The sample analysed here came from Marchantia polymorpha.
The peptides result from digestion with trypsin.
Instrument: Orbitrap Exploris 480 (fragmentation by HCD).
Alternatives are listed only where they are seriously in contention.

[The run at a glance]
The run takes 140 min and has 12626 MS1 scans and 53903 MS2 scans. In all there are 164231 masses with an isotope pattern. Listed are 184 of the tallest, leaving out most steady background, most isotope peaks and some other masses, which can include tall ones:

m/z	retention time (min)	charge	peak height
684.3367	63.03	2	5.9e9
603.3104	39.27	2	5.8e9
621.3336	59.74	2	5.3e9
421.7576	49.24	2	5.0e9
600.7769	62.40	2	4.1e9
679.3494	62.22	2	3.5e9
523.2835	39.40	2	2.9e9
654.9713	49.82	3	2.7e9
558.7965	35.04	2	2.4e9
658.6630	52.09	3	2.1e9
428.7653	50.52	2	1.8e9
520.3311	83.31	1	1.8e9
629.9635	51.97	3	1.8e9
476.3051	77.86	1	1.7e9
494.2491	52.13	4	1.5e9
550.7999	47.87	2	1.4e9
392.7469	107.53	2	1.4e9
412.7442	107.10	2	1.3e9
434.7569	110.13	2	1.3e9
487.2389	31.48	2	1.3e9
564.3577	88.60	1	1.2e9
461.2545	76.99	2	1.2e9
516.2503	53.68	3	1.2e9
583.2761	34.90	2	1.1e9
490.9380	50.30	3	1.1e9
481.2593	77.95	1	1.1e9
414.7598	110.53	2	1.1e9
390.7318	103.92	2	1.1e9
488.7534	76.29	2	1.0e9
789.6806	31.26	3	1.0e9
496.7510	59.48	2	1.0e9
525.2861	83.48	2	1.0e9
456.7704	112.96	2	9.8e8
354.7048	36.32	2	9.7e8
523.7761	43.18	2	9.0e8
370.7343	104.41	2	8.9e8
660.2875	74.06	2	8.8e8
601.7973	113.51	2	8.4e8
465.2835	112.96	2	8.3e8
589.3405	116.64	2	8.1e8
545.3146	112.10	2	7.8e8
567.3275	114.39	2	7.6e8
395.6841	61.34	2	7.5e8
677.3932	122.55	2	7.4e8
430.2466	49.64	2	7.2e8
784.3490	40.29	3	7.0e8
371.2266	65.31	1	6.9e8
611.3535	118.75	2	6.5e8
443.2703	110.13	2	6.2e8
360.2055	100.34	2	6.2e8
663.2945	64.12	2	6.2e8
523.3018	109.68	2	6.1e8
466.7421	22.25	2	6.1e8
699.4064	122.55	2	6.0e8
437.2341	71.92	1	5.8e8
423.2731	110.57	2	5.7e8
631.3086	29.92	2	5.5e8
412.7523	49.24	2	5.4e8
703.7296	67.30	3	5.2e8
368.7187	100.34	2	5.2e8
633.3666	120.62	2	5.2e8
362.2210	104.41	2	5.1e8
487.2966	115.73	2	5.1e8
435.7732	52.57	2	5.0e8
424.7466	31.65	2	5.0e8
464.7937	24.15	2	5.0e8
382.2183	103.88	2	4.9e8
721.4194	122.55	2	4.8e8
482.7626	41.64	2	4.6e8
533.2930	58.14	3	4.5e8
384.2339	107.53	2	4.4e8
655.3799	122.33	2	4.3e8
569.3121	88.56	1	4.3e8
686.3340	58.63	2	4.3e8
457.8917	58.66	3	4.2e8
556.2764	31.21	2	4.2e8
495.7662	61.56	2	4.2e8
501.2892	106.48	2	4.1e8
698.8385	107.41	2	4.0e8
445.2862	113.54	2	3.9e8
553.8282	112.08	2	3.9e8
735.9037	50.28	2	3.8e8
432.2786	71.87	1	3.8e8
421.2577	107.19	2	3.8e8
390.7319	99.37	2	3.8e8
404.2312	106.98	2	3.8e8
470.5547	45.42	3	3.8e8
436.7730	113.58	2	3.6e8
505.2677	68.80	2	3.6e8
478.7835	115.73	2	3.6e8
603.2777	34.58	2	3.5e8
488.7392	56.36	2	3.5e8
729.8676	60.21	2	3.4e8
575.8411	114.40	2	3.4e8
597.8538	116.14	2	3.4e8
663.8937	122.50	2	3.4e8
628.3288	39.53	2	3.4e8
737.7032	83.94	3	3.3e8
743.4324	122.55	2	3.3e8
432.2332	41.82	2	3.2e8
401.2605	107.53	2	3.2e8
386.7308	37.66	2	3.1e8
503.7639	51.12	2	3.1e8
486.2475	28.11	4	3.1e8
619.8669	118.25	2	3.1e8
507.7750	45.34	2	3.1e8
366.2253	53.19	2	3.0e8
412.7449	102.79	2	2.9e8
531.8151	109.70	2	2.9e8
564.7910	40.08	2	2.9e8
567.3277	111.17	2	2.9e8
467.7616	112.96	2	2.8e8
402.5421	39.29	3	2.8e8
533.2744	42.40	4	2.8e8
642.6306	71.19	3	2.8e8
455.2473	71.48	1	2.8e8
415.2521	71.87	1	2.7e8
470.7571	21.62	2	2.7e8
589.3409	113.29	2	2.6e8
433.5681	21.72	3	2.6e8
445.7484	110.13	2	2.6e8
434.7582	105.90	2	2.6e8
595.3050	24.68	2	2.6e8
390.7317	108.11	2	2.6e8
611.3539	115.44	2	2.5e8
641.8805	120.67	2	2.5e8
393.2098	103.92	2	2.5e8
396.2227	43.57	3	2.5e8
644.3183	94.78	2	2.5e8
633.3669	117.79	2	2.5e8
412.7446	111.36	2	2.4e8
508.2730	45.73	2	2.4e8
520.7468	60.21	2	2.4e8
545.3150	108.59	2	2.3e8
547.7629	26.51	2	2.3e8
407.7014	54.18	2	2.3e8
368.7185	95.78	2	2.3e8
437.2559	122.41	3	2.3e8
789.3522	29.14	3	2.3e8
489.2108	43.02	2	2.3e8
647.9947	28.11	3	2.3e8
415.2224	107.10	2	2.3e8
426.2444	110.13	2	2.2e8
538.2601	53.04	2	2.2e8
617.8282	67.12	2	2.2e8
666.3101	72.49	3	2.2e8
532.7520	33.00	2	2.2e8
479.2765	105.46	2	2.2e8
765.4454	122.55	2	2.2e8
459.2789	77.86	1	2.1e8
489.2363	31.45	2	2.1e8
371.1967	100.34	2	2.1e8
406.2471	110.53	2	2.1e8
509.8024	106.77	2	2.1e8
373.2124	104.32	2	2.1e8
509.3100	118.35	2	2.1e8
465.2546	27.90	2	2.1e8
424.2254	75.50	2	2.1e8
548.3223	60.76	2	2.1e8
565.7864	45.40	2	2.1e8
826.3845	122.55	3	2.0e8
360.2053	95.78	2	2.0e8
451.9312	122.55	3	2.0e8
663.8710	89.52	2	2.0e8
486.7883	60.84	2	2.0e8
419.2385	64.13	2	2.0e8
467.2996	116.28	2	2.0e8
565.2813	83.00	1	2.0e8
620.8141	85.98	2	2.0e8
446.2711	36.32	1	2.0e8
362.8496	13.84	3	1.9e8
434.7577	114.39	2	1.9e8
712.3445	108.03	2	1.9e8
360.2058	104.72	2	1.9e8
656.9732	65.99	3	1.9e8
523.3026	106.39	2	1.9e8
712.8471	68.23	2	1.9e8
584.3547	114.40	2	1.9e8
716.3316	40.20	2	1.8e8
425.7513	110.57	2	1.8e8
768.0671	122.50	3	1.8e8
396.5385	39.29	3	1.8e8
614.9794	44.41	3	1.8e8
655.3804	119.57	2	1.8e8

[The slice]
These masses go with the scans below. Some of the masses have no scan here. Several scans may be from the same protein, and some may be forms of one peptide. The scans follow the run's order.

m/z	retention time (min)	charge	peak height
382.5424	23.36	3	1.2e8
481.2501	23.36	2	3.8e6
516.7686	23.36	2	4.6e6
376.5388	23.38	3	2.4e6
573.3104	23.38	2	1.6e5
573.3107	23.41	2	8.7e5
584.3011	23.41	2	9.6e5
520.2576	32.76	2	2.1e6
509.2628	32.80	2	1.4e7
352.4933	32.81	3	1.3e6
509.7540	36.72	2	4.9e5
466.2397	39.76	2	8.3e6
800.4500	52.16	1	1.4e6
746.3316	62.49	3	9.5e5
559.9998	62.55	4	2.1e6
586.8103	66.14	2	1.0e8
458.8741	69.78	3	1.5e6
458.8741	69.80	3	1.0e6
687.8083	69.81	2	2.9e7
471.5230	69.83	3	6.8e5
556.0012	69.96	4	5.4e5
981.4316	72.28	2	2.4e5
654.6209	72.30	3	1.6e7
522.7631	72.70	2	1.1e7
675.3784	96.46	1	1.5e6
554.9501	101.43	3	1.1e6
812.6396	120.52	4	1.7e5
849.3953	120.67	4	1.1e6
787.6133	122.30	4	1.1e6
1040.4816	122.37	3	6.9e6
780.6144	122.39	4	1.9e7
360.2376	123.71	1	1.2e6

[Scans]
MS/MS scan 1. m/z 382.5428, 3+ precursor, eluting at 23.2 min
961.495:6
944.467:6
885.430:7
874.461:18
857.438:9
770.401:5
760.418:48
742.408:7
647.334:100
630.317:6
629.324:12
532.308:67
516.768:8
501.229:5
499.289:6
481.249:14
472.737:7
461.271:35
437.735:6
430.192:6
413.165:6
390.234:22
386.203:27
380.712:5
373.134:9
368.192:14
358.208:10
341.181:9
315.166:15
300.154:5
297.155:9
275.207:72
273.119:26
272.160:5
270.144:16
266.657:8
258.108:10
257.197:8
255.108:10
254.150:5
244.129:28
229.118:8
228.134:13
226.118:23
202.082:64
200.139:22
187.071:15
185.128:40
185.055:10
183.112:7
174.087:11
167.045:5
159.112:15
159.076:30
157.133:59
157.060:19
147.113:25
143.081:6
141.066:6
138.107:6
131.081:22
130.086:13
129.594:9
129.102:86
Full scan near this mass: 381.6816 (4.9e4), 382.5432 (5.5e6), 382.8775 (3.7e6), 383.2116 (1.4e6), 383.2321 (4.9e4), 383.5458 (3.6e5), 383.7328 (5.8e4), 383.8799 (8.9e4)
Sequence: IASNLDAADKK
Estimated confidence: confident
Alternative assignments: -
Peaks accounted for: 129.102: y1-H2O; 129.594: y2-NH3²⁺; 130.086: y1-NH3; 131.081: internal AS-CO; 138.107: y2²⁺; 141.066: internal AS-H2O; 143.081: internal AA; 147.113: y1; 157.133: a2; 159.076: internal AS; 174.087: internal SN-CO; 185.128: b2; 187.071: internal DA; 200.139: internal NL-CO; 202.082: internal SN; 228.134: internal NL; 229.118: internal LD; 244.129: internal DK; 254.150: b3-H2O; 255.108: internal ASN-H2O; 257.197: y2-H2O; 258.108: internal DAA; 266.657: y5²⁺; 272.160: b3; 273.119: internal ASN; 275.207: y2; 300.154: internal LDA; 315.166: y6-H2O²⁺; 358.208: a4; 368.192: b4-H2O; 373.134: internal DAAD; 380.712: y7²⁺; 386.203: b4; 390.234: y3; 430.192: internal SNLD; 437.735: y8²⁺; 461.271: y4; 472.737: y9-NH3²⁺; 481.249: y9²⁺; 499.289: b5; 516.768: y10²⁺; 532.308: y5; 629.324: y6-H2O; 647.334: y6; 742.408: y7-H2O; 760.418: y7; 857.438: y8-NH3; 874.461: y8; 944.467: y9-NH3; 961.495: y9

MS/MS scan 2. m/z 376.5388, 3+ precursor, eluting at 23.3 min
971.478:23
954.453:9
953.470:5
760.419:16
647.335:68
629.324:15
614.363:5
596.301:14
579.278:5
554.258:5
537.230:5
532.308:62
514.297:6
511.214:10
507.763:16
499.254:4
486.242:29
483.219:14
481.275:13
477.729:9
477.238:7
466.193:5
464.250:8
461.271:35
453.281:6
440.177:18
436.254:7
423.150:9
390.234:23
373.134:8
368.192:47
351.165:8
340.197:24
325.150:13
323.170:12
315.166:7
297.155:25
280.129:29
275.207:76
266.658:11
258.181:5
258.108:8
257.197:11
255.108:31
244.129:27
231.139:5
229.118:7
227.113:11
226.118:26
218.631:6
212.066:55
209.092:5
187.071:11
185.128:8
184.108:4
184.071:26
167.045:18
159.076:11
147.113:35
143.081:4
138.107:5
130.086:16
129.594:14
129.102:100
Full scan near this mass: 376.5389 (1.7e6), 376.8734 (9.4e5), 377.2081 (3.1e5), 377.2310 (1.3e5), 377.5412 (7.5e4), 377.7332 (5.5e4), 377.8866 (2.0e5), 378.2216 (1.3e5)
Compared with scan 1, this peptide measures about 18.01 Da lighter. The peaks in common include scan 1's y2, y2²⁺, y3, y4, y5, y5²⁺, y6 and y7. Moved by the same mass, divided by the ion's charge: that scan's b4 to 368.192, b5 to 481.275, y10²⁺ to 507.763.
Sequence: IAS[Dehydrated]NLDAADKK
Estimated confidence: probable
Alternative assignments: -
Peaks accounted for: 129.102: y1-H2O; 129.594: y2-NH3²⁺; 130.086: y1-NH3; 138.107: y2²⁺; 143.081: internal AA; 147.113: y1; 159.076: internal DA-CO; 184.071: internal S[Dehydrated]N; 185.128: b2; 187.071: internal DA; 229.118: internal LD; 231.139: y4²⁺; 244.129: internal DK; 255.108: internal AS[Dehydrated]N; 257.197: y2-H2O; 258.108: internal DAA; 258.181: y2-NH3; 266.658: y5²⁺; 275.207: y2; 297.155: internal S[Dehydrated]NL; 315.166: y6-H2O²⁺; 340.197: a4; 351.165: b4-NH3; 368.192: b4; 373.134: internal DAAD; 390.234: y3; 453.281: a5; 461.271: y4; 464.250: b5-NH3; 481.275: b5; 499.254: y10-NH3²⁺; 507.763: y10²⁺; 514.297: y5-H2O; 532.308: y5; 579.278: b6-NH3; 596.301: b6; 629.324: y6-H2O; 647.335: y6; 760.419: y7

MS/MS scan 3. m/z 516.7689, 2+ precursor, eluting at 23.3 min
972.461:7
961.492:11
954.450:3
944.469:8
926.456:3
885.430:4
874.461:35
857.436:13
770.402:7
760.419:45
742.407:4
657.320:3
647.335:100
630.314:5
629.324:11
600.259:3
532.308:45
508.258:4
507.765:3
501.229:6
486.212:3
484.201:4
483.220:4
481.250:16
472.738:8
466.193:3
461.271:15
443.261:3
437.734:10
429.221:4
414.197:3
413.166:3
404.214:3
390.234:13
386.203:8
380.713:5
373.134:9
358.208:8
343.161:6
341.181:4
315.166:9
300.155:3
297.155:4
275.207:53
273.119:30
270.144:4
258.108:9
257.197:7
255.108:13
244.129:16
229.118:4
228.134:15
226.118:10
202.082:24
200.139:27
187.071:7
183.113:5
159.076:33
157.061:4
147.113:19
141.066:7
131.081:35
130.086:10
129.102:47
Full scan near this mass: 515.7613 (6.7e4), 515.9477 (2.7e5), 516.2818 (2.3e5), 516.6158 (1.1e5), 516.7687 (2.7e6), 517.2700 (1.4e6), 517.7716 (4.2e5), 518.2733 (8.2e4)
Compared with scan 1, the neutral mass is about 113.08 Da lighter. The two peak together, so the shorter may have broken off the longer in the ion source. Recurring here: scan 1's y5, y6, y7, y7²⁺, y8, y8²⁺, y9 and y9²⁺. Moved by the same mass: scan 1's b3 to 159.076 (b2 here), b4 to 273.119 (b3 here), b5 to 386.203 (b4 here).
Sequence: ASNLDAADKK
Estimated confidence: confident
Alternative assignments: -
Peaks accounted for: 129.102: y1-H2O; 130.086: y1-NH3; 131.081: a2; 141.066: b2-H2O; 147.113: y1; 159.076: b2; 187.071: internal DA; 200.139: internal NL-CO; 202.082: internal SN; 228.134: internal NL; 229.118: internal LD; 244.129: internal DK; 255.108: b3-H2O; 257.197: y2-H2O; 258.108: internal DAA; 273.119: b3; 275.207: y2; 300.155: internal LDA; 315.166: y6-H2O²⁺; 343.161: internal NLD; 358.208: a4; 373.134: internal DAAD; 380.713: y7²⁺; 386.203: b4; 390.234: y3; 414.197: internal NLDA; 429.221: y8-NH3²⁺; 437.734: y8²⁺; 443.261: y4-H2O; 461.271: y4; 472.738: y9-NH3²⁺; 481.250: y9²⁺; 483.220: b5-H2O; 484.201: b5-NH3; 501.229: b5; 507.765: precursor-H2O²⁺; 508.258: precursor-NH3²⁺; 532.308: y5; 629.324: y6-H2O; 630.314: y6-NH3; 647.335: y6; 742.407: y7-H2O; 760.419: y7; 857.436: y8-NH3; 874.461: y8; 944.469: y9-NH3; 961.492: y9

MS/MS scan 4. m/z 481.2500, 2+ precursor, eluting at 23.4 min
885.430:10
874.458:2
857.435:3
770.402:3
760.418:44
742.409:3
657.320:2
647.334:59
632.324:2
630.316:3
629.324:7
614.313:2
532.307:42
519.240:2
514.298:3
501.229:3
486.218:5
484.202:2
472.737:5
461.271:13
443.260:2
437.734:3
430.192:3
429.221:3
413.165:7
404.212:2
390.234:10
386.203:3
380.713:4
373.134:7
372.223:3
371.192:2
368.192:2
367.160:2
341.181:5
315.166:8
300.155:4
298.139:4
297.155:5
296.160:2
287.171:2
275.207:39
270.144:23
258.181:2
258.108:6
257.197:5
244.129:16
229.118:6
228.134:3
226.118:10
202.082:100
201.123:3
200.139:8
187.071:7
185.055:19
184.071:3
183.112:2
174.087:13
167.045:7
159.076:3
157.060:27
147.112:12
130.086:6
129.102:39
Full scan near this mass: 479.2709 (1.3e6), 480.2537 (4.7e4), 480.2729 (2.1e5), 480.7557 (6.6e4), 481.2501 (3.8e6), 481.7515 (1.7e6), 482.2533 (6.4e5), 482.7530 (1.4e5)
Against scan 3, this peptide measures about 71.04 Da lighter. The two peak together, so the shorter may have broken off the longer in the ion source. Shared peaks include that scan's y3, y4, y5, y6, y7, y7²⁺, y8 and y8²⁺. Shifted by that mass: scan 3's b3 to 202.082 (b2 here), b4 to 315.166 (b3 here), b5 to 430.192 (b4 here).
Sequence: SNLDAADKK
Estimated confidence: confident
Alternative assignments: -
Peaks accounted for: 129.102: y1-H2O; 130.086: y1-NH3; 147.112: y1; 159.076: internal DA-CO; 174.087: a2; 184.071: b2-H2O; 185.055: b2-NH3; 187.071: internal DA; 200.139: internal NL-CO; 201.123: internal LD-CO; 202.082: b2; 228.134: internal NL; 229.118: internal LD; 244.129: internal DK; 257.197: y2-H2O; 258.108: internal DAA; 258.181: y2-NH3; 275.207: y2; 287.171: a3; 297.155: b3-H2O; 298.139: b3-NH3; 300.155: internal LDA; 315.166: b3; 371.192: internal LDAA; 372.223: y3-H2O; 373.134: internal DAAD; 380.713: y7²⁺; 386.203: internal AADK; 390.234: y3; 413.165: b4-NH3; 429.221: y8-NH3²⁺; 430.192: b4; 437.734: y8²⁺; 443.260: y4-H2O; 461.271: y4; 472.737: precursor-NH3²⁺; 484.202: b5-NH3; 501.229: b5; 514.298: y5-H2O; 532.307: y5; 629.324: y6-H2O; 647.334: y6; 742.409: y7-H2O; 760.418: y7; 857.435: y8-NH3; 874.458: y8

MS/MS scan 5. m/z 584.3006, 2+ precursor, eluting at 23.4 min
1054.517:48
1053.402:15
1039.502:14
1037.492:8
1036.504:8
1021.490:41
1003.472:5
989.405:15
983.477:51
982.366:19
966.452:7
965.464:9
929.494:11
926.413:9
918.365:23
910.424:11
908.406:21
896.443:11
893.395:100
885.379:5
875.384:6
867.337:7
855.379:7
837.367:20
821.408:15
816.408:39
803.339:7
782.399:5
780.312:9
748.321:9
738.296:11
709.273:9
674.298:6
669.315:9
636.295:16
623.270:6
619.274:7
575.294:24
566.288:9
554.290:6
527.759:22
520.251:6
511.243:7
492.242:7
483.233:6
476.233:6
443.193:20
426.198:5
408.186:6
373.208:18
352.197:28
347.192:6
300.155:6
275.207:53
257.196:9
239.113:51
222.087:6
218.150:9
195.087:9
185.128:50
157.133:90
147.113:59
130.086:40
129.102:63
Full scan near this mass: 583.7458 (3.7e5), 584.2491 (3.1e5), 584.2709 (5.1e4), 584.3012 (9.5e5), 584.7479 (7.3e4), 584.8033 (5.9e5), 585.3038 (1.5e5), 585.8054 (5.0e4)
Relative to scan 1, the neutral mass is about 21.98 Da heavier. Shared peaks include scan 1's b2, y1 and y2. Moved by the same mass, divided by the ion's charge: scan 1's y6 to 669.315, y7 to 782.399, y8 to 896.443, y9 to 983.477, y9²⁺ to 492.242.
Sequence: IASNLDAADKK + a sodium ion in place of a proton (+21.982 Da) (site open)
Estimated confidence: probable
Alternative assignments: -
Peaks accounted for: 129.102: y1-H2O; 130.086: y1-NH3; 147.113: y1; 157.133: a2; 185.128: b2; 257.196: y2-H2O; 275.207: y2; 373.208: y3-NH3; 483.233: y9-H2O²⁺; 492.242: y9²⁺; 511.243: b10²⁺; 527.759: y10²⁺; 575.294: precursor-H2O²⁺; 619.274: b6-NH3; 636.295: b6; 669.315: y6; 782.399: y7; 875.384: b9-H2O; 893.395: b9; 896.443: y8; 965.464: y9-H2O; 966.452: y9-NH3; 983.477: y9; 1003.472: b10-H2O; 1021.490: b10; 1036.504: y10-H2O; 1037.492: y10-NH3; 1054.517: y10

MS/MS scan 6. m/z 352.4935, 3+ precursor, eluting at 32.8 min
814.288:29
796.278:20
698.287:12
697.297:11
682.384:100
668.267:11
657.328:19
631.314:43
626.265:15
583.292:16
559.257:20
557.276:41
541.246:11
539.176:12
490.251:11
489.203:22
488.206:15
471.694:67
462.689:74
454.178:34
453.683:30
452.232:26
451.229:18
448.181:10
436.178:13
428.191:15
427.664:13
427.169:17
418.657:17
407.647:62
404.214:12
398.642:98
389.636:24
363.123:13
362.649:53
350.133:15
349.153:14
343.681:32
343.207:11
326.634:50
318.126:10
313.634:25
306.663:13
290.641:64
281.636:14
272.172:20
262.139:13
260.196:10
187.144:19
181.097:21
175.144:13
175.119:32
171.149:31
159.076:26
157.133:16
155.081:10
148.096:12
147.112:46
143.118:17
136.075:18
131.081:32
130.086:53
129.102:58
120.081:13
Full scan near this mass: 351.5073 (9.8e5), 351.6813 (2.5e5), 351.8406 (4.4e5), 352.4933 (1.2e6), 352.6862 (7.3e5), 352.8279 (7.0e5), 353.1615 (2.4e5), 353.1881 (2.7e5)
Relative to scan 1, the neutral mass is about 90.15 Da lighter. Shared peaks include that scan's y1. Shifted by that mass, divided by the ion's charge: scan 1's y9²⁺ to 436.178 (y8²⁺ here), y10²⁺ to 471.694 (y9²⁺ here).
Sequence: IASNLDAADK, carrying a calcium ion in place of two protons (+37.947 Da) at an undetermined site
Estimated confidence: probable
Alternative assignments: -
Peaks accounted for: 129.102: y1-H2O; 130.086: y1-NH3; 147.112: y1; 157.133: a2; 262.139: y2; 326.634: y6-H2O²⁺; 404.214: y4; 427.169: y8-H2O²⁺; 427.664: y8-NH3²⁺; 436.178: y8²⁺; 462.689: y9-H2O²⁺; 471.694: y9²⁺; 539.176: y5-H2O

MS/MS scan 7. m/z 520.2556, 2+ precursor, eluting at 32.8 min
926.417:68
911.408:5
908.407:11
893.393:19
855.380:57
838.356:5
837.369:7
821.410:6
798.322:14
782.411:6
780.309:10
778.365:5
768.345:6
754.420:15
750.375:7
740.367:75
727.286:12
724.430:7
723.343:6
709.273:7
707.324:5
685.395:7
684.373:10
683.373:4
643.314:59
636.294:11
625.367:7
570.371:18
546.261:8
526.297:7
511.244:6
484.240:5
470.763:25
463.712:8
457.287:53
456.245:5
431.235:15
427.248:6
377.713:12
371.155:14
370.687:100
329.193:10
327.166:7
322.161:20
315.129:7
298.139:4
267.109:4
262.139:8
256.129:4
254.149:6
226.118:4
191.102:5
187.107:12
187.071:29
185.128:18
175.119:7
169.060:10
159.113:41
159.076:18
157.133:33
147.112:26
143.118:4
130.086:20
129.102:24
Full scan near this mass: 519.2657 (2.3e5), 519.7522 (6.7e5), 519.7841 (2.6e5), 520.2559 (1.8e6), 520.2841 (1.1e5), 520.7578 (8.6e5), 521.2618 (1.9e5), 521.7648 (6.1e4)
Against scan 5, this peptide measures about 128.09 Da lighter. The peaks in common include that scan's b2, b6, b9 and y1. Shifted by that mass, divided by the ion's charge: that scan's y8 to 768.345 (y7 here), y9 to 855.380 (y8 here), y10 to 926.417 (y9 here), y10²⁺ to 463.712 (y9²⁺ here).
Sequence: IASNLDAADK with a sodium ion in place of a proton (+21.982 Da); the site is not settled
Estimated confidence: probable
Alternative assignments: -
Peaks accounted for: 129.102: y1-H2O; 130.086: y1-NH3; 147.112: y1; 157.133: a2; 185.128: b2; 254.149: b3-H2O; 262.139: y2; 463.712: y9²⁺; 511.244: precursor-H2O²⁺; 636.294: b6; 750.375: a8; 768.345: y7; 778.365: b8; 837.369: y8-H2O; 838.356: y8-NH3; 855.380: y8; 893.393: b9; 908.407: y9-H2O; 926.417: y9

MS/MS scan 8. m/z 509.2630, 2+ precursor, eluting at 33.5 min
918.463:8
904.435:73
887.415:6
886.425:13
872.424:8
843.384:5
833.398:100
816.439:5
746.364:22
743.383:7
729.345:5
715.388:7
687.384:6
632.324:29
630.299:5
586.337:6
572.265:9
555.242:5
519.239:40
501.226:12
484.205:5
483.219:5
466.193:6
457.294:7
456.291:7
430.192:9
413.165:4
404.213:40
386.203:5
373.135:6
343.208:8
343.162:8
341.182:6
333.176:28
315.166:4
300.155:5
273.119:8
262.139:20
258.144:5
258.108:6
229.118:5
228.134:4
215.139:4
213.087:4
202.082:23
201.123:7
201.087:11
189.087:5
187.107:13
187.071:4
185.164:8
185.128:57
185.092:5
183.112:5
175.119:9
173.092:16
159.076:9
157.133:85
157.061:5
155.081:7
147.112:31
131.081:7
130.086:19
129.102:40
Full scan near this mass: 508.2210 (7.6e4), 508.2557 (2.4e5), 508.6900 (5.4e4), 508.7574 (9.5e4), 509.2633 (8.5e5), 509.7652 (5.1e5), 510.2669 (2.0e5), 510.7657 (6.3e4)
Relative to scan 7, this peptide measures about 21.99 Da lighter. Shared peaks include that scan's b2, y1 and y2. Shifted by that mass: scan 7's y7 to 746.364, y8 to 833.398, y9 to 904.435.
Sequence: IASNLDAADK
Estimated confidence: confident
Alternative assignments: -
Peaks accounted for: 129.102: y1-H2O; 130.086: y1-NH3; 131.081: internal AS-CO; 147.112: y1; 157.133: a2; 159.076: internal AS; 185.128: b2; 187.071: internal DA; 201.123: internal LD-CO; 202.082: internal SN; 228.134: internal NL; 229.118: internal LD; 258.108: internal DAA; 262.139: y2; 273.119: internal ASN; 300.155: internal LDA; 315.166: y3-H2O; 333.176: y3; 343.162: internal NLD; 373.135: internal DAAD; 386.203: b4; 404.213: y4; 430.192: internal SNLD; 501.226: y5-H2O; 519.239: y5; 632.324: y6; 729.345: y7-NH3; 746.364: y7; 833.398: y8; 886.425: y9-H2O; 887.415: y9-NH3; 904.435: y9

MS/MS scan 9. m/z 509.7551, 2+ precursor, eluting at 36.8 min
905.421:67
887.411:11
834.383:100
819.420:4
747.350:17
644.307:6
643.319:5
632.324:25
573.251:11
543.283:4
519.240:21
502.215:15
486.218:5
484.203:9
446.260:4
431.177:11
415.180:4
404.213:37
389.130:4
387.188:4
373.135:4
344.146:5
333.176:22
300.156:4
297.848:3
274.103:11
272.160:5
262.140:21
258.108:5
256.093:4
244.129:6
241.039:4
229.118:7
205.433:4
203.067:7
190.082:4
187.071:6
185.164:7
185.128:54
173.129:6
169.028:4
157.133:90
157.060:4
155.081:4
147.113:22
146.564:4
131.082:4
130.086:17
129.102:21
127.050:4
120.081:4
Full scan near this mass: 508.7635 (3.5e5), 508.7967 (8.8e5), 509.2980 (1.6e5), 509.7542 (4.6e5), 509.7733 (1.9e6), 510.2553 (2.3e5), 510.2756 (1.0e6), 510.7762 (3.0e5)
Against scan 8, the neutral mass is about 0.98 Da heavier. Shared peaks include that scan's b2, y1, y2, y3, y4, y5 and y6. Shifted by that mass: scan 8's b4 to 387.188, y7 to 747.350, y8 to 834.383, y9 to 905.421.
Sequence: IASN[Deamidated]LDAADK
Estimated confidence: confident
Alternative assignments: -
Peaks accounted for: 129.102: y1-H2O; 130.086: y1-NH3; 147.113: y1; 157.133: a2; 185.128: b2; 187.071: internal DA; 203.067: internal SN[Deamidated]; 229.118: internal N[Deamidated]L; 244.129: y2-H2O; 256.093: internal ASN[Deamidated]-H2O; 258.108: internal DAA; 262.140: y2; 272.160: b3; 274.103: internal ASN[Deamidated]; 300.156: internal LDA; 333.176: y3; 344.146: internal N[Deamidated]LD; 373.135: internal DAAD; 387.188: b4; 404.213: y4; 415.180: internal N[Deamidated]LDA; 431.177: internal SN[Deamidated]LD; 502.215: y5-NH3; 519.240: y5; 632.324: y6; 747.350: y7; 834.383: y8; 887.411: y9-H2O; 905.421: y9

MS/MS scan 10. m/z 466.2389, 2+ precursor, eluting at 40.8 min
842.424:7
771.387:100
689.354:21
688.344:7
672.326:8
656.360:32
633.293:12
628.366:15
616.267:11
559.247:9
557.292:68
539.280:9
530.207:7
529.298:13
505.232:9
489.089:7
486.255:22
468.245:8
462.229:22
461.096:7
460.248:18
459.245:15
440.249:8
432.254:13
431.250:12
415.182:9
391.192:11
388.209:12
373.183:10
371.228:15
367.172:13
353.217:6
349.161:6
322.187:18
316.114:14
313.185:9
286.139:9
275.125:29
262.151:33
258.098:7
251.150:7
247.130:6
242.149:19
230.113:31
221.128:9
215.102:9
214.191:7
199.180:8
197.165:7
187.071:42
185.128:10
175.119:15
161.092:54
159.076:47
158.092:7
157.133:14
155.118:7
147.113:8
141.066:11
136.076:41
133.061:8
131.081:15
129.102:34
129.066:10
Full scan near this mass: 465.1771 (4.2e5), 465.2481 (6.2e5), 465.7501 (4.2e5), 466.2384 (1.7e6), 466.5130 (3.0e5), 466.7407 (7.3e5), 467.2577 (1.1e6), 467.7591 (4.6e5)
Sequence: KIEDAVDAA
Estimated confidence: confident
Alternative assignments: -
Peaks accounted for: 161.092: y2; 214.191: a2; 286.139: internal DAV; 316.114: internal EDA; 353.217: b3-H2O; 371.228: b3; 415.182: internal EDAV; 468.245: b4-H2O; 486.255: b4; 529.298: a5; 539.280: b5-H2O; 557.292: b5; 628.366: a6; 656.360: b6; 771.387: b7; 842.424: b8

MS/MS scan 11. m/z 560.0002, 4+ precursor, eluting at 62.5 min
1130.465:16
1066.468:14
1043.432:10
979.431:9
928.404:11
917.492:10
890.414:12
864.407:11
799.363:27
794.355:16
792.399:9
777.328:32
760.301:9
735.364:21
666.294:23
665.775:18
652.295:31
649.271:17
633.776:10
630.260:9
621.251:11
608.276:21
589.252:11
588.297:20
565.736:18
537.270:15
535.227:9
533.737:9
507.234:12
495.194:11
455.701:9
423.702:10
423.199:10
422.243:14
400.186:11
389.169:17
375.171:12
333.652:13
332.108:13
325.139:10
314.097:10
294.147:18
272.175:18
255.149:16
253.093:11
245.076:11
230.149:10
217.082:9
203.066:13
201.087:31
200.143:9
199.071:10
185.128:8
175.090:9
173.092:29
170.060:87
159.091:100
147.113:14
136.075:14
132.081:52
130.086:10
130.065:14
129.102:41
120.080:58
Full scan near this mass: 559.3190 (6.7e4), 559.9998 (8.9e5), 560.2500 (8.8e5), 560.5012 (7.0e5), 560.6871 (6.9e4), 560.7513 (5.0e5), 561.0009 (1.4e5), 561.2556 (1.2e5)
Sequence: WLDHNQLAESDEFDDKM[Oxidation]K
Estimated confidence: confident
Alternative assignments: -
Peaks accounted for: 120.080: Imm-F; 129.102: y1-H2O; 130.086: y1-NH3; 147.113: y1; 159.091: Imm-W; 173.092: internal AE-CO; 185.128: internal LA; 199.071: internal ES-H2O; 201.087: internal AE; 203.066: internal SD; 217.082: internal ES; 230.149: y2-CH4SO; 245.076: internal DE; 253.093: internal DH; 272.175: a2; 294.147: y2; 314.097: internal ESD-H2O; 325.139: b5-NH3²⁺; 332.108: internal ESD; 333.652: b5²⁺; 389.169: b6-NH3²⁺; 400.186: y6²⁺; 422.243: y3; 455.701: y7-H2O²⁺; 495.194: internal DHNQ; 533.737: y9-CH4SO²⁺; 537.270: y4; 565.736: y9²⁺; 588.297: y5-CH4SO; 621.251: y10-H2O²⁺; 630.260: y10²⁺; 633.776: y11-CH4SO²⁺; 649.271: b5-NH3; 652.295: y5; 665.775: y11²⁺; 666.294: b5; 735.364: y6-CH4SO; 777.328: b6-NH3; 794.355: b6; 799.363: y6; 864.407: y7-CH4SO; 890.414: b7-NH3; 928.404: y7; 979.431: y8-CH4SO; 1043.432: y8; 1066.468: y9-CH4SO; 1130.465: y9

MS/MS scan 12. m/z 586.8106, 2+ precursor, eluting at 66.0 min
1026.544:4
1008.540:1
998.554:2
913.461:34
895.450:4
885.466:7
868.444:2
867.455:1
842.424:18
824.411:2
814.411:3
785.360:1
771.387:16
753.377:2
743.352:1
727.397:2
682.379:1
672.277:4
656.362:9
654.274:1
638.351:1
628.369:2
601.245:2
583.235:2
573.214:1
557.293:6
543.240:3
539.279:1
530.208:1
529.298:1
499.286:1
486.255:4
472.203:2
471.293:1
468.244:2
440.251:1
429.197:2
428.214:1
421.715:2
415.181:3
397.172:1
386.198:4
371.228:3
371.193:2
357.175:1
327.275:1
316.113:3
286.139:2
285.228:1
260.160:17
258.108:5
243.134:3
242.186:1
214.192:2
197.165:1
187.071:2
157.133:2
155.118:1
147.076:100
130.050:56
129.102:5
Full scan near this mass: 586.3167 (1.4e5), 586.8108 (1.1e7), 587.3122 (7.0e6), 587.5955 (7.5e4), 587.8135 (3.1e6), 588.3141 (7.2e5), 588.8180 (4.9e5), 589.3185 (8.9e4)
Compared with scan 10, the neutral mass is about 241.14 Da heavier. The peaks in common include that scan's b3, b4, b5, b6, b7 and b8.
Sequence: KIEDAVDAAIQ
Estimated confidence: confident
Alternative assignments: -
Peaks accounted for: 130.050: y1-NH3; 147.076: y1; 187.071: internal DA; 214.192: a2; 242.186: b2; 243.134: y2-NH3; 258.108: internal DAA; 260.160: y2; 286.139: internal DAV; 316.113: internal EDA; 357.175: internal AVDA; 371.193: internal DAAI; 371.228: b3; 386.198: b7²⁺; 415.181: internal EDAV; 421.715: b8²⁺; 429.197: internal IEDA; 468.244: b4-H2O; 486.255: b4; 529.298: a5; 539.279: b5-H2O; 557.293: b5; 628.369: a6; 638.351: b6-H2O; 656.362: b6; 753.377: b7-H2O; 771.387: b7; 785.360: y8-NH3; 824.411: b8-H2O; 842.424: b8; 885.466: a9; 895.450: b9-H2O; 913.461: b9; 998.554: a10; 1008.540: b10-H2O; 1026.544: b10

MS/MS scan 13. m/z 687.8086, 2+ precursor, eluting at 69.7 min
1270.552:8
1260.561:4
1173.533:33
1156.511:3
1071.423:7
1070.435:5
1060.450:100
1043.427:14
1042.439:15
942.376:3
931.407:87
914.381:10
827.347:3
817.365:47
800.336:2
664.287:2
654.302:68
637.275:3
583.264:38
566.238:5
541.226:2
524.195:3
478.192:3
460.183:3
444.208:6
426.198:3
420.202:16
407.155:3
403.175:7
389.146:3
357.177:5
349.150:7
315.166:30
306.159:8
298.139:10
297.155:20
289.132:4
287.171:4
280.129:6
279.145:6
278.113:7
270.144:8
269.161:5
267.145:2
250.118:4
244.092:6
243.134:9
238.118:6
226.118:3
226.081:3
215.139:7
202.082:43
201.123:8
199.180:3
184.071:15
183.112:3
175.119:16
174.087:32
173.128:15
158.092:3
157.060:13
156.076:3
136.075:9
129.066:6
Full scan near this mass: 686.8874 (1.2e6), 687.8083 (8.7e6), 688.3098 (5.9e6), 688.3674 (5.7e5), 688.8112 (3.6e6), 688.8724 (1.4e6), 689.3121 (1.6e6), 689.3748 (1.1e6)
Sequence: NSLENYAYNMR
Estimated confidence: confident
Alternative assignments: -
Peaks accounted for: 136.075: Imm-Y; 158.092: y1-NH3; 173.128: internal SL-CO; 174.087: a2; 175.119: y1; 183.112: internal SL-H2O; 184.071: b2-H2O; 201.123: internal SL; 202.082: b2; 215.139: internal LE-CO; 226.081: internal EN-H2O; 243.134: internal LE; 244.092: internal EN; 250.118: internal NY-CO; 278.113: internal NY; 287.171: a3; 289.132: y2-NH3; 297.155: b3-H2O; 298.139: b3-NH3; 306.159: y2; 315.166: b3; 349.150: internal NYA; 357.177: internal LEN; 389.146: internal ENY-H2O; 403.175: y3-NH3; 407.155: internal ENY; 420.202: y3; 426.198: b4-H2O; 444.208: b4; 478.192: internal ENYA; 541.226: b5-NH3; 566.238: y4-NH3; 583.264: y4; 637.275: y5-NH3; 654.302: y5; 800.336: y6-NH3; 817.365: y6; 914.381: y7-NH3; 931.407: y7; 1042.439: y8-H2O; 1043.427: y8-NH3; 1060.450: y8; 1156.511: y9-NH3; 1173.533: y9; 1260.561: y10

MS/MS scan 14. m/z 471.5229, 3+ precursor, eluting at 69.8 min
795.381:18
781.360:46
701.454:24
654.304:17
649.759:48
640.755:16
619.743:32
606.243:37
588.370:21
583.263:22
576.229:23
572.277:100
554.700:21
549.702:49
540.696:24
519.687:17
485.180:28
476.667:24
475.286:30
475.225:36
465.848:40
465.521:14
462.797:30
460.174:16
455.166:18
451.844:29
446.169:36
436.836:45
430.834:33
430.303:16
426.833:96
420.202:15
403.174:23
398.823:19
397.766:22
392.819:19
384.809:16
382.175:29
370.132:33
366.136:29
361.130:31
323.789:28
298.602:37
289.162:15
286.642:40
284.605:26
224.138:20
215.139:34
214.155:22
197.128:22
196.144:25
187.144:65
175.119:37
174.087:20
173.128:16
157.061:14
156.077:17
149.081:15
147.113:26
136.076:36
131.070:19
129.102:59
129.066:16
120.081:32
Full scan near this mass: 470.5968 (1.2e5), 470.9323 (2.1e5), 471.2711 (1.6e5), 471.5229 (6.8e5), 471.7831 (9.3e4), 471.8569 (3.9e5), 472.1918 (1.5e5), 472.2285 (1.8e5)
Relative to scan 13, this peptide measures about 37.94 Da heavier. Shared peaks include that scan's y1, y3, y4 and y5.
Sequence: NSLENYAYNMR + a calcium ion in place of two protons (+37.947 Da) (site open)
Estimated confidence: probable
Alternative assignments: -
Peaks accounted for: 136.076: Imm-Y; 174.087: a2; 175.119: y1; 403.174: y3-NH3; 420.202: y3; 465.521: precursor-H2O³⁺; 465.848: precursor-NH3³⁺; 540.696: y8-H2O²⁺; 549.702: y8²⁺; 583.263: y4; 606.243: y9²⁺; 640.755: y10-H2O²⁺; 649.759: y10²⁺; 654.304: y5

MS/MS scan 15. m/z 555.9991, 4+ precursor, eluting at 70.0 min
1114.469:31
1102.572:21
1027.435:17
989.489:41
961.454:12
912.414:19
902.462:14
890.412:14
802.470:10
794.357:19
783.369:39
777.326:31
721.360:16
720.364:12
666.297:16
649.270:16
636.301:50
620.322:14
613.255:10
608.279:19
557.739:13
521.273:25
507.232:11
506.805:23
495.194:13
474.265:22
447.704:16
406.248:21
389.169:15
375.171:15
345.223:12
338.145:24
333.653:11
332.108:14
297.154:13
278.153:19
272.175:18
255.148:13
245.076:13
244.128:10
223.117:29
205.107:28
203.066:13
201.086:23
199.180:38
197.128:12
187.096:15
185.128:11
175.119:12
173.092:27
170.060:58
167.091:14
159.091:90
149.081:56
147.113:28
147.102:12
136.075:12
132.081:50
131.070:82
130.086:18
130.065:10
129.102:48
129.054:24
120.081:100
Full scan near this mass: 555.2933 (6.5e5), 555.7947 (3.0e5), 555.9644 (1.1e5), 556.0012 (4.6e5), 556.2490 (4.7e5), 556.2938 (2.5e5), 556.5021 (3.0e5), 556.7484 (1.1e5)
Relative to scan 11, the neutral mass is about 16.00 Da lighter. Shared peaks include that scan's b5, b5²⁺, b6 and y1. Shifted by that mass: scan 11's y3 to 406.248, y4 to 521.273, y5 to 636.301, y6 to 783.369, y7 to 912.414.
Sequence: WLDHNQLAESDEFDDKMK
Estimated confidence: confident
Alternative assignments: -
Peaks accounted for: 120.081: Imm-F; 129.102: y1-H2O; 130.086: y1-NH3; 147.113: y1; 159.091: Imm-W; 173.092: internal AE-CO; 185.128: internal LA; 201.086: internal AE; 203.066: internal SD; 244.128: internal DK; 245.076: internal DE; 272.175: a2; 278.153: y2; 332.108: internal ESD; 333.653: b5²⁺; 375.171: internal DKM; 389.169: b6-NH3²⁺; 406.248: y3; 447.704: y7-H2O²⁺; 495.194: internal DHNQ; 521.273: y4; 557.739: y9²⁺; 613.255: y10-H2O²⁺; 636.301: y5; 649.270: b5-NH3; 666.297: b5; 777.326: b6-NH3; 783.369: y6; 794.357: b6; 890.412: b7-NH3; 912.414: y7; 961.454: b8-NH3; 1027.435: y8; 1114.469: y9

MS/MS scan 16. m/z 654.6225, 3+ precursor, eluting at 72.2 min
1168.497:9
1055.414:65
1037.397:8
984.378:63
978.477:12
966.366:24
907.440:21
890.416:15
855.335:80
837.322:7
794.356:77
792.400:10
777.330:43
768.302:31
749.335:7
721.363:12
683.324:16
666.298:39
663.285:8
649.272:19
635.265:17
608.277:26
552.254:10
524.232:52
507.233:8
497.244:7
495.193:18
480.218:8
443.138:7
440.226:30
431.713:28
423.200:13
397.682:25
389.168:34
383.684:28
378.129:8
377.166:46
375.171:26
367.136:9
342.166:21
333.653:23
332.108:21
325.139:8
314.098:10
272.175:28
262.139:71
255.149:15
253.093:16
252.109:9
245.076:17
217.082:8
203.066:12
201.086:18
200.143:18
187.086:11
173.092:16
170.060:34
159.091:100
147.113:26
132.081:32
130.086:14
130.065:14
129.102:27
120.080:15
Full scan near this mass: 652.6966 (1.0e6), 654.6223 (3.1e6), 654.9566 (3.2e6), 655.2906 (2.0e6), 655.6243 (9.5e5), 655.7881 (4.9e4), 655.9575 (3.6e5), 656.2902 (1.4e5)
Compared with scan 15, this peptide measures about 259.12 Da lighter. Recurring here: scan 15's b5, b5²⁺, b6 and y1. Moved by the same mass: scan 15's y8 to 768.302 (y6 here), y9 to 855.335 (y7 here).
Sequence: WLDHNQLAESDEFDDK
Estimated confidence: confident
Alternative assignments: -
Peaks accounted for: 120.080: Imm-F; 129.102: y1-H2O; 130.086: y1-NH3; 147.113: y1; 159.091: Imm-W; 173.092: internal AE-CO; 201.086: internal AE; 203.066: internal SD; 217.082: internal ES; 245.076: internal DE; 252.109: internal HN; 253.093: internal DH; 262.139: y2; 272.175: a2; 314.098: internal ESD-H2O; 325.139: b5-NH3²⁺; 332.108: internal ESD; 333.653: b5²⁺; 367.136: internal DHN; 377.166: y3; 378.129: internal FDD; 389.168: b6-NH3²⁺; 397.682: b6²⁺; 480.218: internal LDHN; 495.193: internal DHNQ; 524.232: y4; 552.254: b4; 635.265: y5-H2O; 649.272: b5-NH3; 666.298: b5; 768.302: y6; 777.330: b6-NH3; 794.356: b6; 837.322: y7-H2O; 855.335: y7; 890.416: b7-NH3; 907.440: b7; 966.366: y8-H2O; 978.477: b8; 984.378: y8; 1037.397: y9-H2O; 1055.414: y9; 1168.497: y10

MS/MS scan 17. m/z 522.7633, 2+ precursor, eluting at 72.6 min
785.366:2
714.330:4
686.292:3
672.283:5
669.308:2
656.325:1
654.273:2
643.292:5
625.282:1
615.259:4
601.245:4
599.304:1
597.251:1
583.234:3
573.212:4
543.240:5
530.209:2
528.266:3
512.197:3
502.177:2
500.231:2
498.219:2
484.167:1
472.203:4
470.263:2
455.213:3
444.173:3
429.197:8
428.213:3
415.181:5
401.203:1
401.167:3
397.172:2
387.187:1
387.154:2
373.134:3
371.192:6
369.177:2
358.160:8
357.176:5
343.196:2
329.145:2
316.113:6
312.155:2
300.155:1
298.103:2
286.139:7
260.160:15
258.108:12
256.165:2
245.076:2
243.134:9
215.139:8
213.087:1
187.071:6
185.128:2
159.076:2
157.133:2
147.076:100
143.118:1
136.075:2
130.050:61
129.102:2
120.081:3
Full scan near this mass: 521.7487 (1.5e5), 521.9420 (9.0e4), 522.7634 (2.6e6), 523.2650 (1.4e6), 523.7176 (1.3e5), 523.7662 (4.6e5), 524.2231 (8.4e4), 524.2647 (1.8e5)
Relative to scan 12, this peptide measures about 128.09 Da lighter. Shared peaks include scan 12's y1 and y2. Shifted by that mass: scan 12's b3 to 243.134 (b2 here), b4 to 358.160 (b3 here), b5 to 429.197 (b4 here), b6 to 528.266 (b5 here), b7 to 643.292 (b6 here).
Sequence: IEDAVDAAIQ
Estimated confidence: confident
Alternative assignments: -
Peaks accounted for: 130.050: y1-NH3; 147.076: y1; 157.133: internal AI-CO; 159.076: internal DA-CO; 185.128: internal AI; 187.071: internal DA; 215.139: a2; 243.134: b2; 245.076: internal ED; 256.165: internal AAI; 258.108: internal DAA; 260.160: y2; 286.139: internal DAV; 298.103: internal EDA-H2O; 316.113: internal EDA; 357.176: internal AVDA; 358.160: b3; 371.192: internal DAAI; 401.167: internal DAVD; 401.203: a4; 415.181: internal EDAV; 429.197: b4; 500.231: y5-NH3; 528.266: b5; 599.304: y6-NH3; 625.282: b6-H2O; 643.292: b6; 714.330: b7; 785.366: b8

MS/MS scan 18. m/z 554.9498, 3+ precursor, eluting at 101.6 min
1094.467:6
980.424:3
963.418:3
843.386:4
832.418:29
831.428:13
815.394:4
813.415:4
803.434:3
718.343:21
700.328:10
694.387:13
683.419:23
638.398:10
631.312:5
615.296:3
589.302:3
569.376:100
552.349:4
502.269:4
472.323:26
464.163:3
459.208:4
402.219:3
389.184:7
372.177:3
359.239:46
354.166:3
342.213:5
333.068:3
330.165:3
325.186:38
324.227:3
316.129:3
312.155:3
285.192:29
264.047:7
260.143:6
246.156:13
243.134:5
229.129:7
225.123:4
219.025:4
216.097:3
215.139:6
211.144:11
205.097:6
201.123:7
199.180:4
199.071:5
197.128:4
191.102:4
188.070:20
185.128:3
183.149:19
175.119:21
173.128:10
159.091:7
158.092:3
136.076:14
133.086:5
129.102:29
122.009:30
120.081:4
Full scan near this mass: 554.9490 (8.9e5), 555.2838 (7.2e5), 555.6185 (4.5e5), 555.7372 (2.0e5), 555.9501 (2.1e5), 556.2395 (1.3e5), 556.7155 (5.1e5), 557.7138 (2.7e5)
Sequence: MKELESIC[Methylthio]NPIIAR
Estimated confidence: confident
Alternative assignments: -
Peaks accounted for: 158.092: y1-NH3; 173.128: internal SI-CO; 175.119: y1; 183.149: internal PI-CO; 185.128: internal IA; 201.123: internal SI; 211.144: internal PI; 215.139: internal EL-CO; 225.123: internal EL-H2O; 229.129: y2-NH3; 243.134: internal EL; 246.156: y2; 260.143: b2; 264.047: internal C[Methylthio]N; 285.192: y5²⁺; 312.155: internal LES-H2O; 324.227: internal PII; 325.186: internal NPI; 330.165: internal LES; 342.213: y6²⁺; 354.166: internal ELE-H2O; 359.239: y3; 372.177: internal ELE; 389.184: b3; 459.208: internal ELES; 464.163: internal SIC[Methylthio]N; 472.323: y4; 502.269: b4; 552.349: y5-NH3; 569.376: y5; 631.312: b5; 683.419: y6; 700.328: b6-H2O; 718.343: b6; 803.434: a7; 813.415: b7-H2O; 815.394: y7-NH3; 831.428: b7; 832.418: y7; 980.424: b8; 1094.467: b9

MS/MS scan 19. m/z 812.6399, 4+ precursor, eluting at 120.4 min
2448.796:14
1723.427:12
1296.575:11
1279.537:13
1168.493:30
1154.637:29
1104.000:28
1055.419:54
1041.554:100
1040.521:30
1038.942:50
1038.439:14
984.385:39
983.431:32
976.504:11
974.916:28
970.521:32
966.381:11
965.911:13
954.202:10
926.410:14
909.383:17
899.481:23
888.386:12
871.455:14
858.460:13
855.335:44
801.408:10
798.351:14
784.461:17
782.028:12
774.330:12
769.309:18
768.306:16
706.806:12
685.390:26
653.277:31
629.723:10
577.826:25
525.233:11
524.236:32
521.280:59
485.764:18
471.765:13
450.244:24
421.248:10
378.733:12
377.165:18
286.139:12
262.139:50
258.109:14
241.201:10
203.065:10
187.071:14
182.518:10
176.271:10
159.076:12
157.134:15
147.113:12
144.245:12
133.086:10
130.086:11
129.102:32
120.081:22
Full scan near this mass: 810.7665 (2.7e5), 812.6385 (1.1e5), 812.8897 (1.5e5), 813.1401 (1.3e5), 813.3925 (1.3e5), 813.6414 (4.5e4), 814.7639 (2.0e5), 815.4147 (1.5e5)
Compared with scan 16, this peptide measures about 1285.68 Da heavier. Recurring here: scan 16's y2, y3, y4, y6, y7, y8, y9 and y10. Shifted by that mass, divided by the ion's charge: that scan's b5²⁺ to 976.504 (b17²⁺ here), b6²⁺ to 1040.521 (b18²⁺ here).
Sequence: KKIEDAVDAAIQW[Trp->Kynurenin]LDHNQLAESDEFDDK
Estimated confidence: probable
Alternative assignments: -
Peaks accounted for: 120.081: Imm-F; 129.102: b2²⁺; 130.086: y1-NH3; 147.113: y1; 159.076: internal DA-CO; 187.071: internal DA; 203.065: internal SD; 258.109: internal DAA; 262.139: y2; 286.139: internal DAV; 377.165: y3; 450.244: b8²⁺; 485.764: b9²⁺; 521.280: b10²⁺; 524.236: y4; 577.826: b11²⁺; 653.277: y5; 685.390: b6; 768.306: y6; 774.330: y13²⁺; 784.461: b7; 855.335: y7; 888.386: y15²⁺; 899.481: b8; 966.381: y8-H2O; 970.521: b9; 974.916: y16-NH3²⁺; 976.504: b17²⁺; 983.431: y16²⁺; 984.385: y8; 1038.439: y17-H2O²⁺; 1038.942: y17-NH3²⁺; 1040.521: b18²⁺; 1041.554: b10; 1055.419: y9; 1104.000: y18²⁺; 1154.637: b11; 1168.493: y10; 1279.537: y11-NH3; 1296.575: y11

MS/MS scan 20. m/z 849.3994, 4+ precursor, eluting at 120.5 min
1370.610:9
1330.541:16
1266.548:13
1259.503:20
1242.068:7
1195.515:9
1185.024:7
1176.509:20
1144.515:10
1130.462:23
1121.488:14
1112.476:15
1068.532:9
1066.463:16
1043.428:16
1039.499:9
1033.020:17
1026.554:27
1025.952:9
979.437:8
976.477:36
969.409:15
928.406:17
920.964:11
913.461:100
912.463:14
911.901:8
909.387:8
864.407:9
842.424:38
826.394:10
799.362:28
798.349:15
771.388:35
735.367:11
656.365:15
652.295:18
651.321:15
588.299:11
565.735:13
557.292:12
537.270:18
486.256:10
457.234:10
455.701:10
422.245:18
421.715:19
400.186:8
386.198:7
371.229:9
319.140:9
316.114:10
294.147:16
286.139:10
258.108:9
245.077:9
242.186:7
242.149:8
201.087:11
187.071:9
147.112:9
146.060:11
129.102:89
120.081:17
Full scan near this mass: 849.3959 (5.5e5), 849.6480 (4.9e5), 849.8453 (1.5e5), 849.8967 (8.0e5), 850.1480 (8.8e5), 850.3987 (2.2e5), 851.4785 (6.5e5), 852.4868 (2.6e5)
Relative to scan 11, the neutral mass is about 1157.60 Da heavier. Recurring here: scan 11's y4, y5, y6, y6²⁺, y7, y8, y9 and y9²⁺.
Sequence: KIEDAVDAAIQW[Trp->Kynurenin]LDHNQLAESDEFDDKM[Oxidation]K
Estimated confidence: probable
Alternative assignments: -
Peaks accounted for: 120.081: Imm-F; 129.102: y1-H2O; 147.112: y1; 187.071: internal DA; 201.087: internal AE; 242.149: internal IQ; 242.186: b2; 245.077: internal ED; 258.108: internal DAA; 286.139: internal DAV; 294.147: y2; 316.114: internal EDA; 319.140: internal QW[Trp->Kynurenin]; 371.229: b3; 386.198: b7²⁺; 400.186: y6²⁺; 421.715: b8²⁺; 422.245: y3; 455.701: y7-H2O²⁺; 457.234: b9²⁺; 486.256: b4; 537.270: y4; 557.292: b5; 565.735: y9²⁺; 588.299: y5-CH4SO; 651.321: b17³⁺; 652.295: y5; 656.365: b6; 735.367: y6-CH4SO; 771.388: b7; 799.362: y6; 842.424: b8; 864.407: y7-CH4SO; 911.901: y15²⁺; 913.461: b9; 928.406: y7; 969.409: y16²⁺; 976.477: b17²⁺; 979.437: y8-CH4SO; 1025.952: y17²⁺; 1026.554: b10; 1033.020: b18²⁺; 1043.428: y8; 1066.463: y9-CH4SO; 1068.532: b19²⁺; 1130.462: y9; 1176.509: y19-NH3²⁺; 1185.024: y19²⁺; 1195.515: y10-CH4SO; 1259.503: y10; 1266.548: y11-CH4SO; 1330.541: y11

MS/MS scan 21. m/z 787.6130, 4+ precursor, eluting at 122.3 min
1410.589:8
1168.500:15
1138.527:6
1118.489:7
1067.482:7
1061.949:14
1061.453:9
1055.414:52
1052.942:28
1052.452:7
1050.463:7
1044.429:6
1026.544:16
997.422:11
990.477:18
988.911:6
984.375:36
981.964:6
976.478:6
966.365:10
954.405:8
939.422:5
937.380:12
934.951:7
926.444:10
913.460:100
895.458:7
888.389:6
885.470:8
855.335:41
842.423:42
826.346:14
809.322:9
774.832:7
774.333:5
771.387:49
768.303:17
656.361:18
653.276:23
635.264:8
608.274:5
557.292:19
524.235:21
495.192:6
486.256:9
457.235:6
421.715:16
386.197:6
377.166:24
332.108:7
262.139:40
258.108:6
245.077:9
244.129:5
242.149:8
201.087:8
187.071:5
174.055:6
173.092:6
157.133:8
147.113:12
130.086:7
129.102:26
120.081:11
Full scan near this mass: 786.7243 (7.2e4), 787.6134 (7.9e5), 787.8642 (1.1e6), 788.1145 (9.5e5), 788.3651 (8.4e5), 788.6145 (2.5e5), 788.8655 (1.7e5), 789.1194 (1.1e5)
Compared with scan 16, this peptide measures about 1185.58 Da heavier. Shared peaks include that scan's y2, y3, y4, y6, y7, y8, y9 and y10. Shifted by that mass, divided by the ion's charge: scan 16's b5²⁺ to 926.444 (b16²⁺ here), b6²⁺ to 990.477 (b17²⁺ here).
Sequence: KIEDAVDAAIQW[Dioxidation]LDHNQLAESDEFDDK
Estimated confidence: probable
Alternative assignments: -
Peaks accounted for: 120.081: Imm-F; 129.102: y1-H2O; 130.086: y1-NH3; 147.113: y1; 173.092: internal AE-CO; 187.071: internal DA; 201.087: internal AE; 242.149: internal IQ; 244.129: y2-H2O; 245.077: internal ED; 258.108: internal DAA; 262.139: y2; 332.108: internal ESD; 377.166: y3; 386.197: b7²⁺; 421.715: b8²⁺; 457.235: b9²⁺; 486.256: b4; 495.192: internal DHNQ; 524.235: y4; 557.292: b5; 635.264: y5-H2O; 653.276: y5; 656.361: b6; 768.303: y6; 771.387: b7; 774.333: y13²⁺; 774.832: y13²⁺ isotope; 842.423: b8; 855.335: y7; 885.470: a9; 888.389: y15²⁺; 895.458: b9-H2O; 913.460: b9; 926.444: b16²⁺; 966.365: y8-H2O; 981.964: b17-NH3²⁺; 984.375: y8; 988.911: y16-NH3²⁺; 990.477: b17²⁺; 997.422: y16²⁺; 1026.544: b10; 1052.452: y17-H2O²⁺; 1052.942: y17-NH3²⁺; 1055.414: y9; 1061.453: y17²⁺; 1061.949: y17²⁺ isotope; 1168.500: y10; 1410.589: y12

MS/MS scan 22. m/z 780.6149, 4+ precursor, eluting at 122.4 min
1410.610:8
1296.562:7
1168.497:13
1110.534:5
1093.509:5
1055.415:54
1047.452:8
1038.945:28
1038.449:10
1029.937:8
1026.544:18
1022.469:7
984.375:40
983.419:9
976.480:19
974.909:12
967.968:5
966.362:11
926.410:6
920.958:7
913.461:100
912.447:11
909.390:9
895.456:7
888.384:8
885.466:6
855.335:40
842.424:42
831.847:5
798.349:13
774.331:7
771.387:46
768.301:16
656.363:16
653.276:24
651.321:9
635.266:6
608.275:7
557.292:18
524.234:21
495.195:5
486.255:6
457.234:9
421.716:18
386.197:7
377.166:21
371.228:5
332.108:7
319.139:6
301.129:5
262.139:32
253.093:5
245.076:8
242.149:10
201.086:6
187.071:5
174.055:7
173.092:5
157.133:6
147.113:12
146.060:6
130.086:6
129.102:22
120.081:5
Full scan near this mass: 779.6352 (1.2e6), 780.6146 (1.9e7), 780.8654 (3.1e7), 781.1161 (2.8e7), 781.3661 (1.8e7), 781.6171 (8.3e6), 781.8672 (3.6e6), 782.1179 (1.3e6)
Compared with scan 19, this peptide measures about 128.10 Da lighter. Shared peaks include that scan's y7, y8, y9, y10, y11, y13²⁺, y15²⁺ and y16²⁺. Shifted by that mass, divided by the ion's charge: scan 19's b6 to 557.292 (b5 here), b7 to 656.363 (b6 here), b8 to 771.387 (b7 here), b8²⁺ to 386.197 (b7²⁺ here), b9 to 842.424 (b8 here).
Sequence: KIEDAVDAAIQW[Trp->Kynurenin]LDHNQLAESDEFDDK
Estimated confidence: probable
Alternative assignments: -
Peaks accounted for: 120.081: Imm-F; 129.102: y1-H2O; 130.086: y1-NH3; 147.113: y1; 173.092: internal AE-CO; 187.071: internal DA; 201.086: internal AE; 242.149: internal IQ; 245.076: internal ED; 253.093: internal DH; 262.139: y2; 319.139: internal QW[Trp->Kynurenin]; 332.108: internal ESD; 371.228: b3; 377.166: y3; 386.197: b7²⁺; 421.716: b8²⁺; 457.234: b9²⁺; 486.255: b4; 495.195: internal DHNQ; 524.234: y4; 557.292: b5; 635.266: y5-H2O; 651.321: b17³⁺; 653.276: y5; 656.363: b6; 768.301: y6; 771.387: b7; 774.331: y13²⁺; 831.847: y14²⁺; 842.424: b8; 855.335: y7; 885.466: a9; 888.384: y15²⁺; 895.456: b9-H2O; 912.447: b16²⁺; 913.461: b9; 966.362: y8-H2O; 967.968: b17-NH3²⁺; 974.909: y16-NH3²⁺; 976.480: b17²⁺; 983.419: y16²⁺; 984.375: y8; 1026.544: b10; 1038.449: y17-H2O²⁺; 1038.945: y17-NH3²⁺; 1047.452: y17²⁺; 1055.415: y9; 1168.497: y10; 1296.562: y11; 1410.610: y12

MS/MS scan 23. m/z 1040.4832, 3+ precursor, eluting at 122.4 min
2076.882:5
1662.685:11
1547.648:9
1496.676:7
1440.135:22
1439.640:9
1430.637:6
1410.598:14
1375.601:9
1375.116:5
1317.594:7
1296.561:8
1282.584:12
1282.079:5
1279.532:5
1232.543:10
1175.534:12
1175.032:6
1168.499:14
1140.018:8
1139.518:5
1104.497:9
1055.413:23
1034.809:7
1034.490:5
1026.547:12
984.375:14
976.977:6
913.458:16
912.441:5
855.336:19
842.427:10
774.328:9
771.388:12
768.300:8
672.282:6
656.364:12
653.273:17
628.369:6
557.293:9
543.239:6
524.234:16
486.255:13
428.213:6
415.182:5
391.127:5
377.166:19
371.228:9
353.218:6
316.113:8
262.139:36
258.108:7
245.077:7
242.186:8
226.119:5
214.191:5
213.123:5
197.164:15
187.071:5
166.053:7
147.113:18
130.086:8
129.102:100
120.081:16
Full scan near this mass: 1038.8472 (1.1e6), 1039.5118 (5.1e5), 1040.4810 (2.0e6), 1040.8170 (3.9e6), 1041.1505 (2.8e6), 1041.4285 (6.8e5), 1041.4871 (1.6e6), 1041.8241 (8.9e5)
Same neutral mass as scan 22, at another charge and at about the same time. The peaks in common include scan 22's y6, y7, y8, y9, y10, y11, y12 and y13²⁺.
Sequence: KIEDAVDAAIQW[Trp->Kynurenin]LDHNQLAESDEFDDK
Estimated confidence: probable
Alternative assignments: -
Peaks accounted for: 120.081: Imm-F; 129.102: y1-H2O; 130.086: y1-NH3; 147.113: y1; 187.071: internal DA; 214.191: a2; 242.186: b2; 245.077: internal ED; 258.108: internal DAA; 262.139: y2; 316.113: internal EDA; 353.218: b3-H2O; 371.228: b3; 377.166: y3; 415.182: internal EDAV; 486.255: b4; 524.234: y4; 557.293: b5; 628.369: a6; 653.273: y5; 656.364: b6; 768.300: y6; 771.388: b7; 774.328: y13²⁺; 842.427: b8; 855.336: y7; 912.441: b16²⁺; 913.458: b9; 984.375: y8; 1026.547: b10; 1034.490: precursor-H2O³⁺; 1034.809: precursor-NH3³⁺; 1055.413: y9; 1139.518: y19²⁺; 1140.018: y19²⁺ isotope; 1168.499: y10; 1175.032: y20²⁺; 1175.534: y20²⁺ isotope; 1232.543: y21²⁺; 1279.532: y11-NH3; 1282.079: y22²⁺; 1282.584: y22²⁺ isotope; 1296.561: y11; 1317.594: y23²⁺; 1375.116: y24²⁺; 1410.598: y12; 1430.637: y25-H2O²⁺; 1439.640: y25²⁺; 1440.135: y25²⁺ isotope; 1547.648: y13; 1662.685: y14; 2076.882: y17-NH3

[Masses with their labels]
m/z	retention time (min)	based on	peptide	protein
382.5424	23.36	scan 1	IASNLDAADKK	Uncharacterized protein (A0A176VKF2)
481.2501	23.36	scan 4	SNLDAADKK	Uncharacterized protein (A0A176VKF2)
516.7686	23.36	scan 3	ASNLDAADKK	Uncharacterized protein (A0A176VKF2)
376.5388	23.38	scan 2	IAS[Dehydrated]NLDAADKK	Uncharacterized protein (A0A176VKF2)
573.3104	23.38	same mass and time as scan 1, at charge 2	IASNLDAADKK	Uncharacterized protein (A0A176VKF2)
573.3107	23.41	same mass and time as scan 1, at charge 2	IASNLDAADKK	Uncharacterized protein (A0A176VKF2)
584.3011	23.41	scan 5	IASNLDAADKK with a sodium ion in place of a proton (+21.982 Da) (unlocalised)	Uncharacterized protein (A0A176VKF2)
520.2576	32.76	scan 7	IASNLDAADK, carrying a sodium ion in place of a proton (+21.982 Da) at an undetermined site	Uncharacterized protein (A0A176VKF2)
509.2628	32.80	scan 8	IASNLDAADK	Uncharacterized protein (A0A176VKF2)
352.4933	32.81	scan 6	IASNLDAADK and a calcium ion in place of two protons (+37.947 Da), position not fixed by the fragments	Uncharacterized protein (A0A176VKF2)
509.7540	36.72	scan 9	IASN[Deamidated]LDAADK	Uncharacterized protein (A0A176VKF2)
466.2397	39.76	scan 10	KIEDAVDAA	Uncharacterized protein (A0A176VKF2)
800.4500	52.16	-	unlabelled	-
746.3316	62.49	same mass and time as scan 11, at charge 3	WLDHNQLAESDEFDDKM[Oxidation]K	Uncharacterized protein (A0A176VKF2)
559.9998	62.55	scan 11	WLDHNQLAESDEFDDKM[Oxidation]K	Uncharacterized protein (A0A176VKF2)
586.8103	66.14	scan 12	KIEDAVDAAIQ	Uncharacterized protein (A0A176VKF2)
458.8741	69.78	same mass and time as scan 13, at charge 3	NSLENYAYNMR	Uncharacterized protein (A0A176VKF2)
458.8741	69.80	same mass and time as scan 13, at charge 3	NSLENYAYNMR	Uncharacterized protein (A0A176VKF2)
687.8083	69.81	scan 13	NSLENYAYNMR	Uncharacterized protein (A0A176VKF2)
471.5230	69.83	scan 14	NSLENYAYNMR, carrying a calcium ion in place of two protons (+37.947 Da) at an undetermined site	Uncharacterized protein (A0A176VKF2)
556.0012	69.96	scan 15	WLDHNQLAESDEFDDKMK	Uncharacterized protein (A0A176VKF2)
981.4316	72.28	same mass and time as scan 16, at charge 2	WLDHNQLAESDEFDDK	Uncharacterized protein (A0A176VKF2)
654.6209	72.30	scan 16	WLDHNQLAESDEFDDK	Uncharacterized protein (A0A176VKF2)
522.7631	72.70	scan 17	IEDAVDAAIQ	Uncharacterized protein (A0A176VKF2)
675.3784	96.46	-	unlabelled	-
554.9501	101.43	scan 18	MKELESIC[Methylthio]NPIIAR	Uncharacterized protein (A0A176VKF2)
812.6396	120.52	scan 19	KKIEDAVDAAIQW[Trp->Kynurenin]LDHNQLAESDEFDDK	Uncharacterized protein (A0A176VKF2)
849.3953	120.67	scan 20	KIEDAVDAAIQW[Trp->Kynurenin]LDHNQLAESDEFDDKM[Oxidation]K	Uncharacterized protein (A0A176VKF2)
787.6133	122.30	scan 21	KIEDAVDAAIQW[Dioxidation]LDHNQLAESDEFDDK	Uncharacterized protein (A0A176VKF2)
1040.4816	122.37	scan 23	KIEDAVDAAIQW[Trp->Kynurenin]LDHNQLAESDEFDDK	Uncharacterized protein (A0A176VKF2)
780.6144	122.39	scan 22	KIEDAVDAAIQW[Trp->Kynurenin]LDHNQLAESDEFDDK	Uncharacterized protein (A0A176VKF2)
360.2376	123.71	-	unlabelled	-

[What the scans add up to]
- Scans 1, 2, 3, 4, 5, 6, 7, 8, 9, 10, 11, 12, 13, 14, 15, 16, 17, 18, 19, 20, 21, 22 and 23: 14 peptides of Uncharacterized protein (AXG93_3506s1130, A0A176VKF2). These scans cover residues 546-556 and 564-615 of its 650 residues.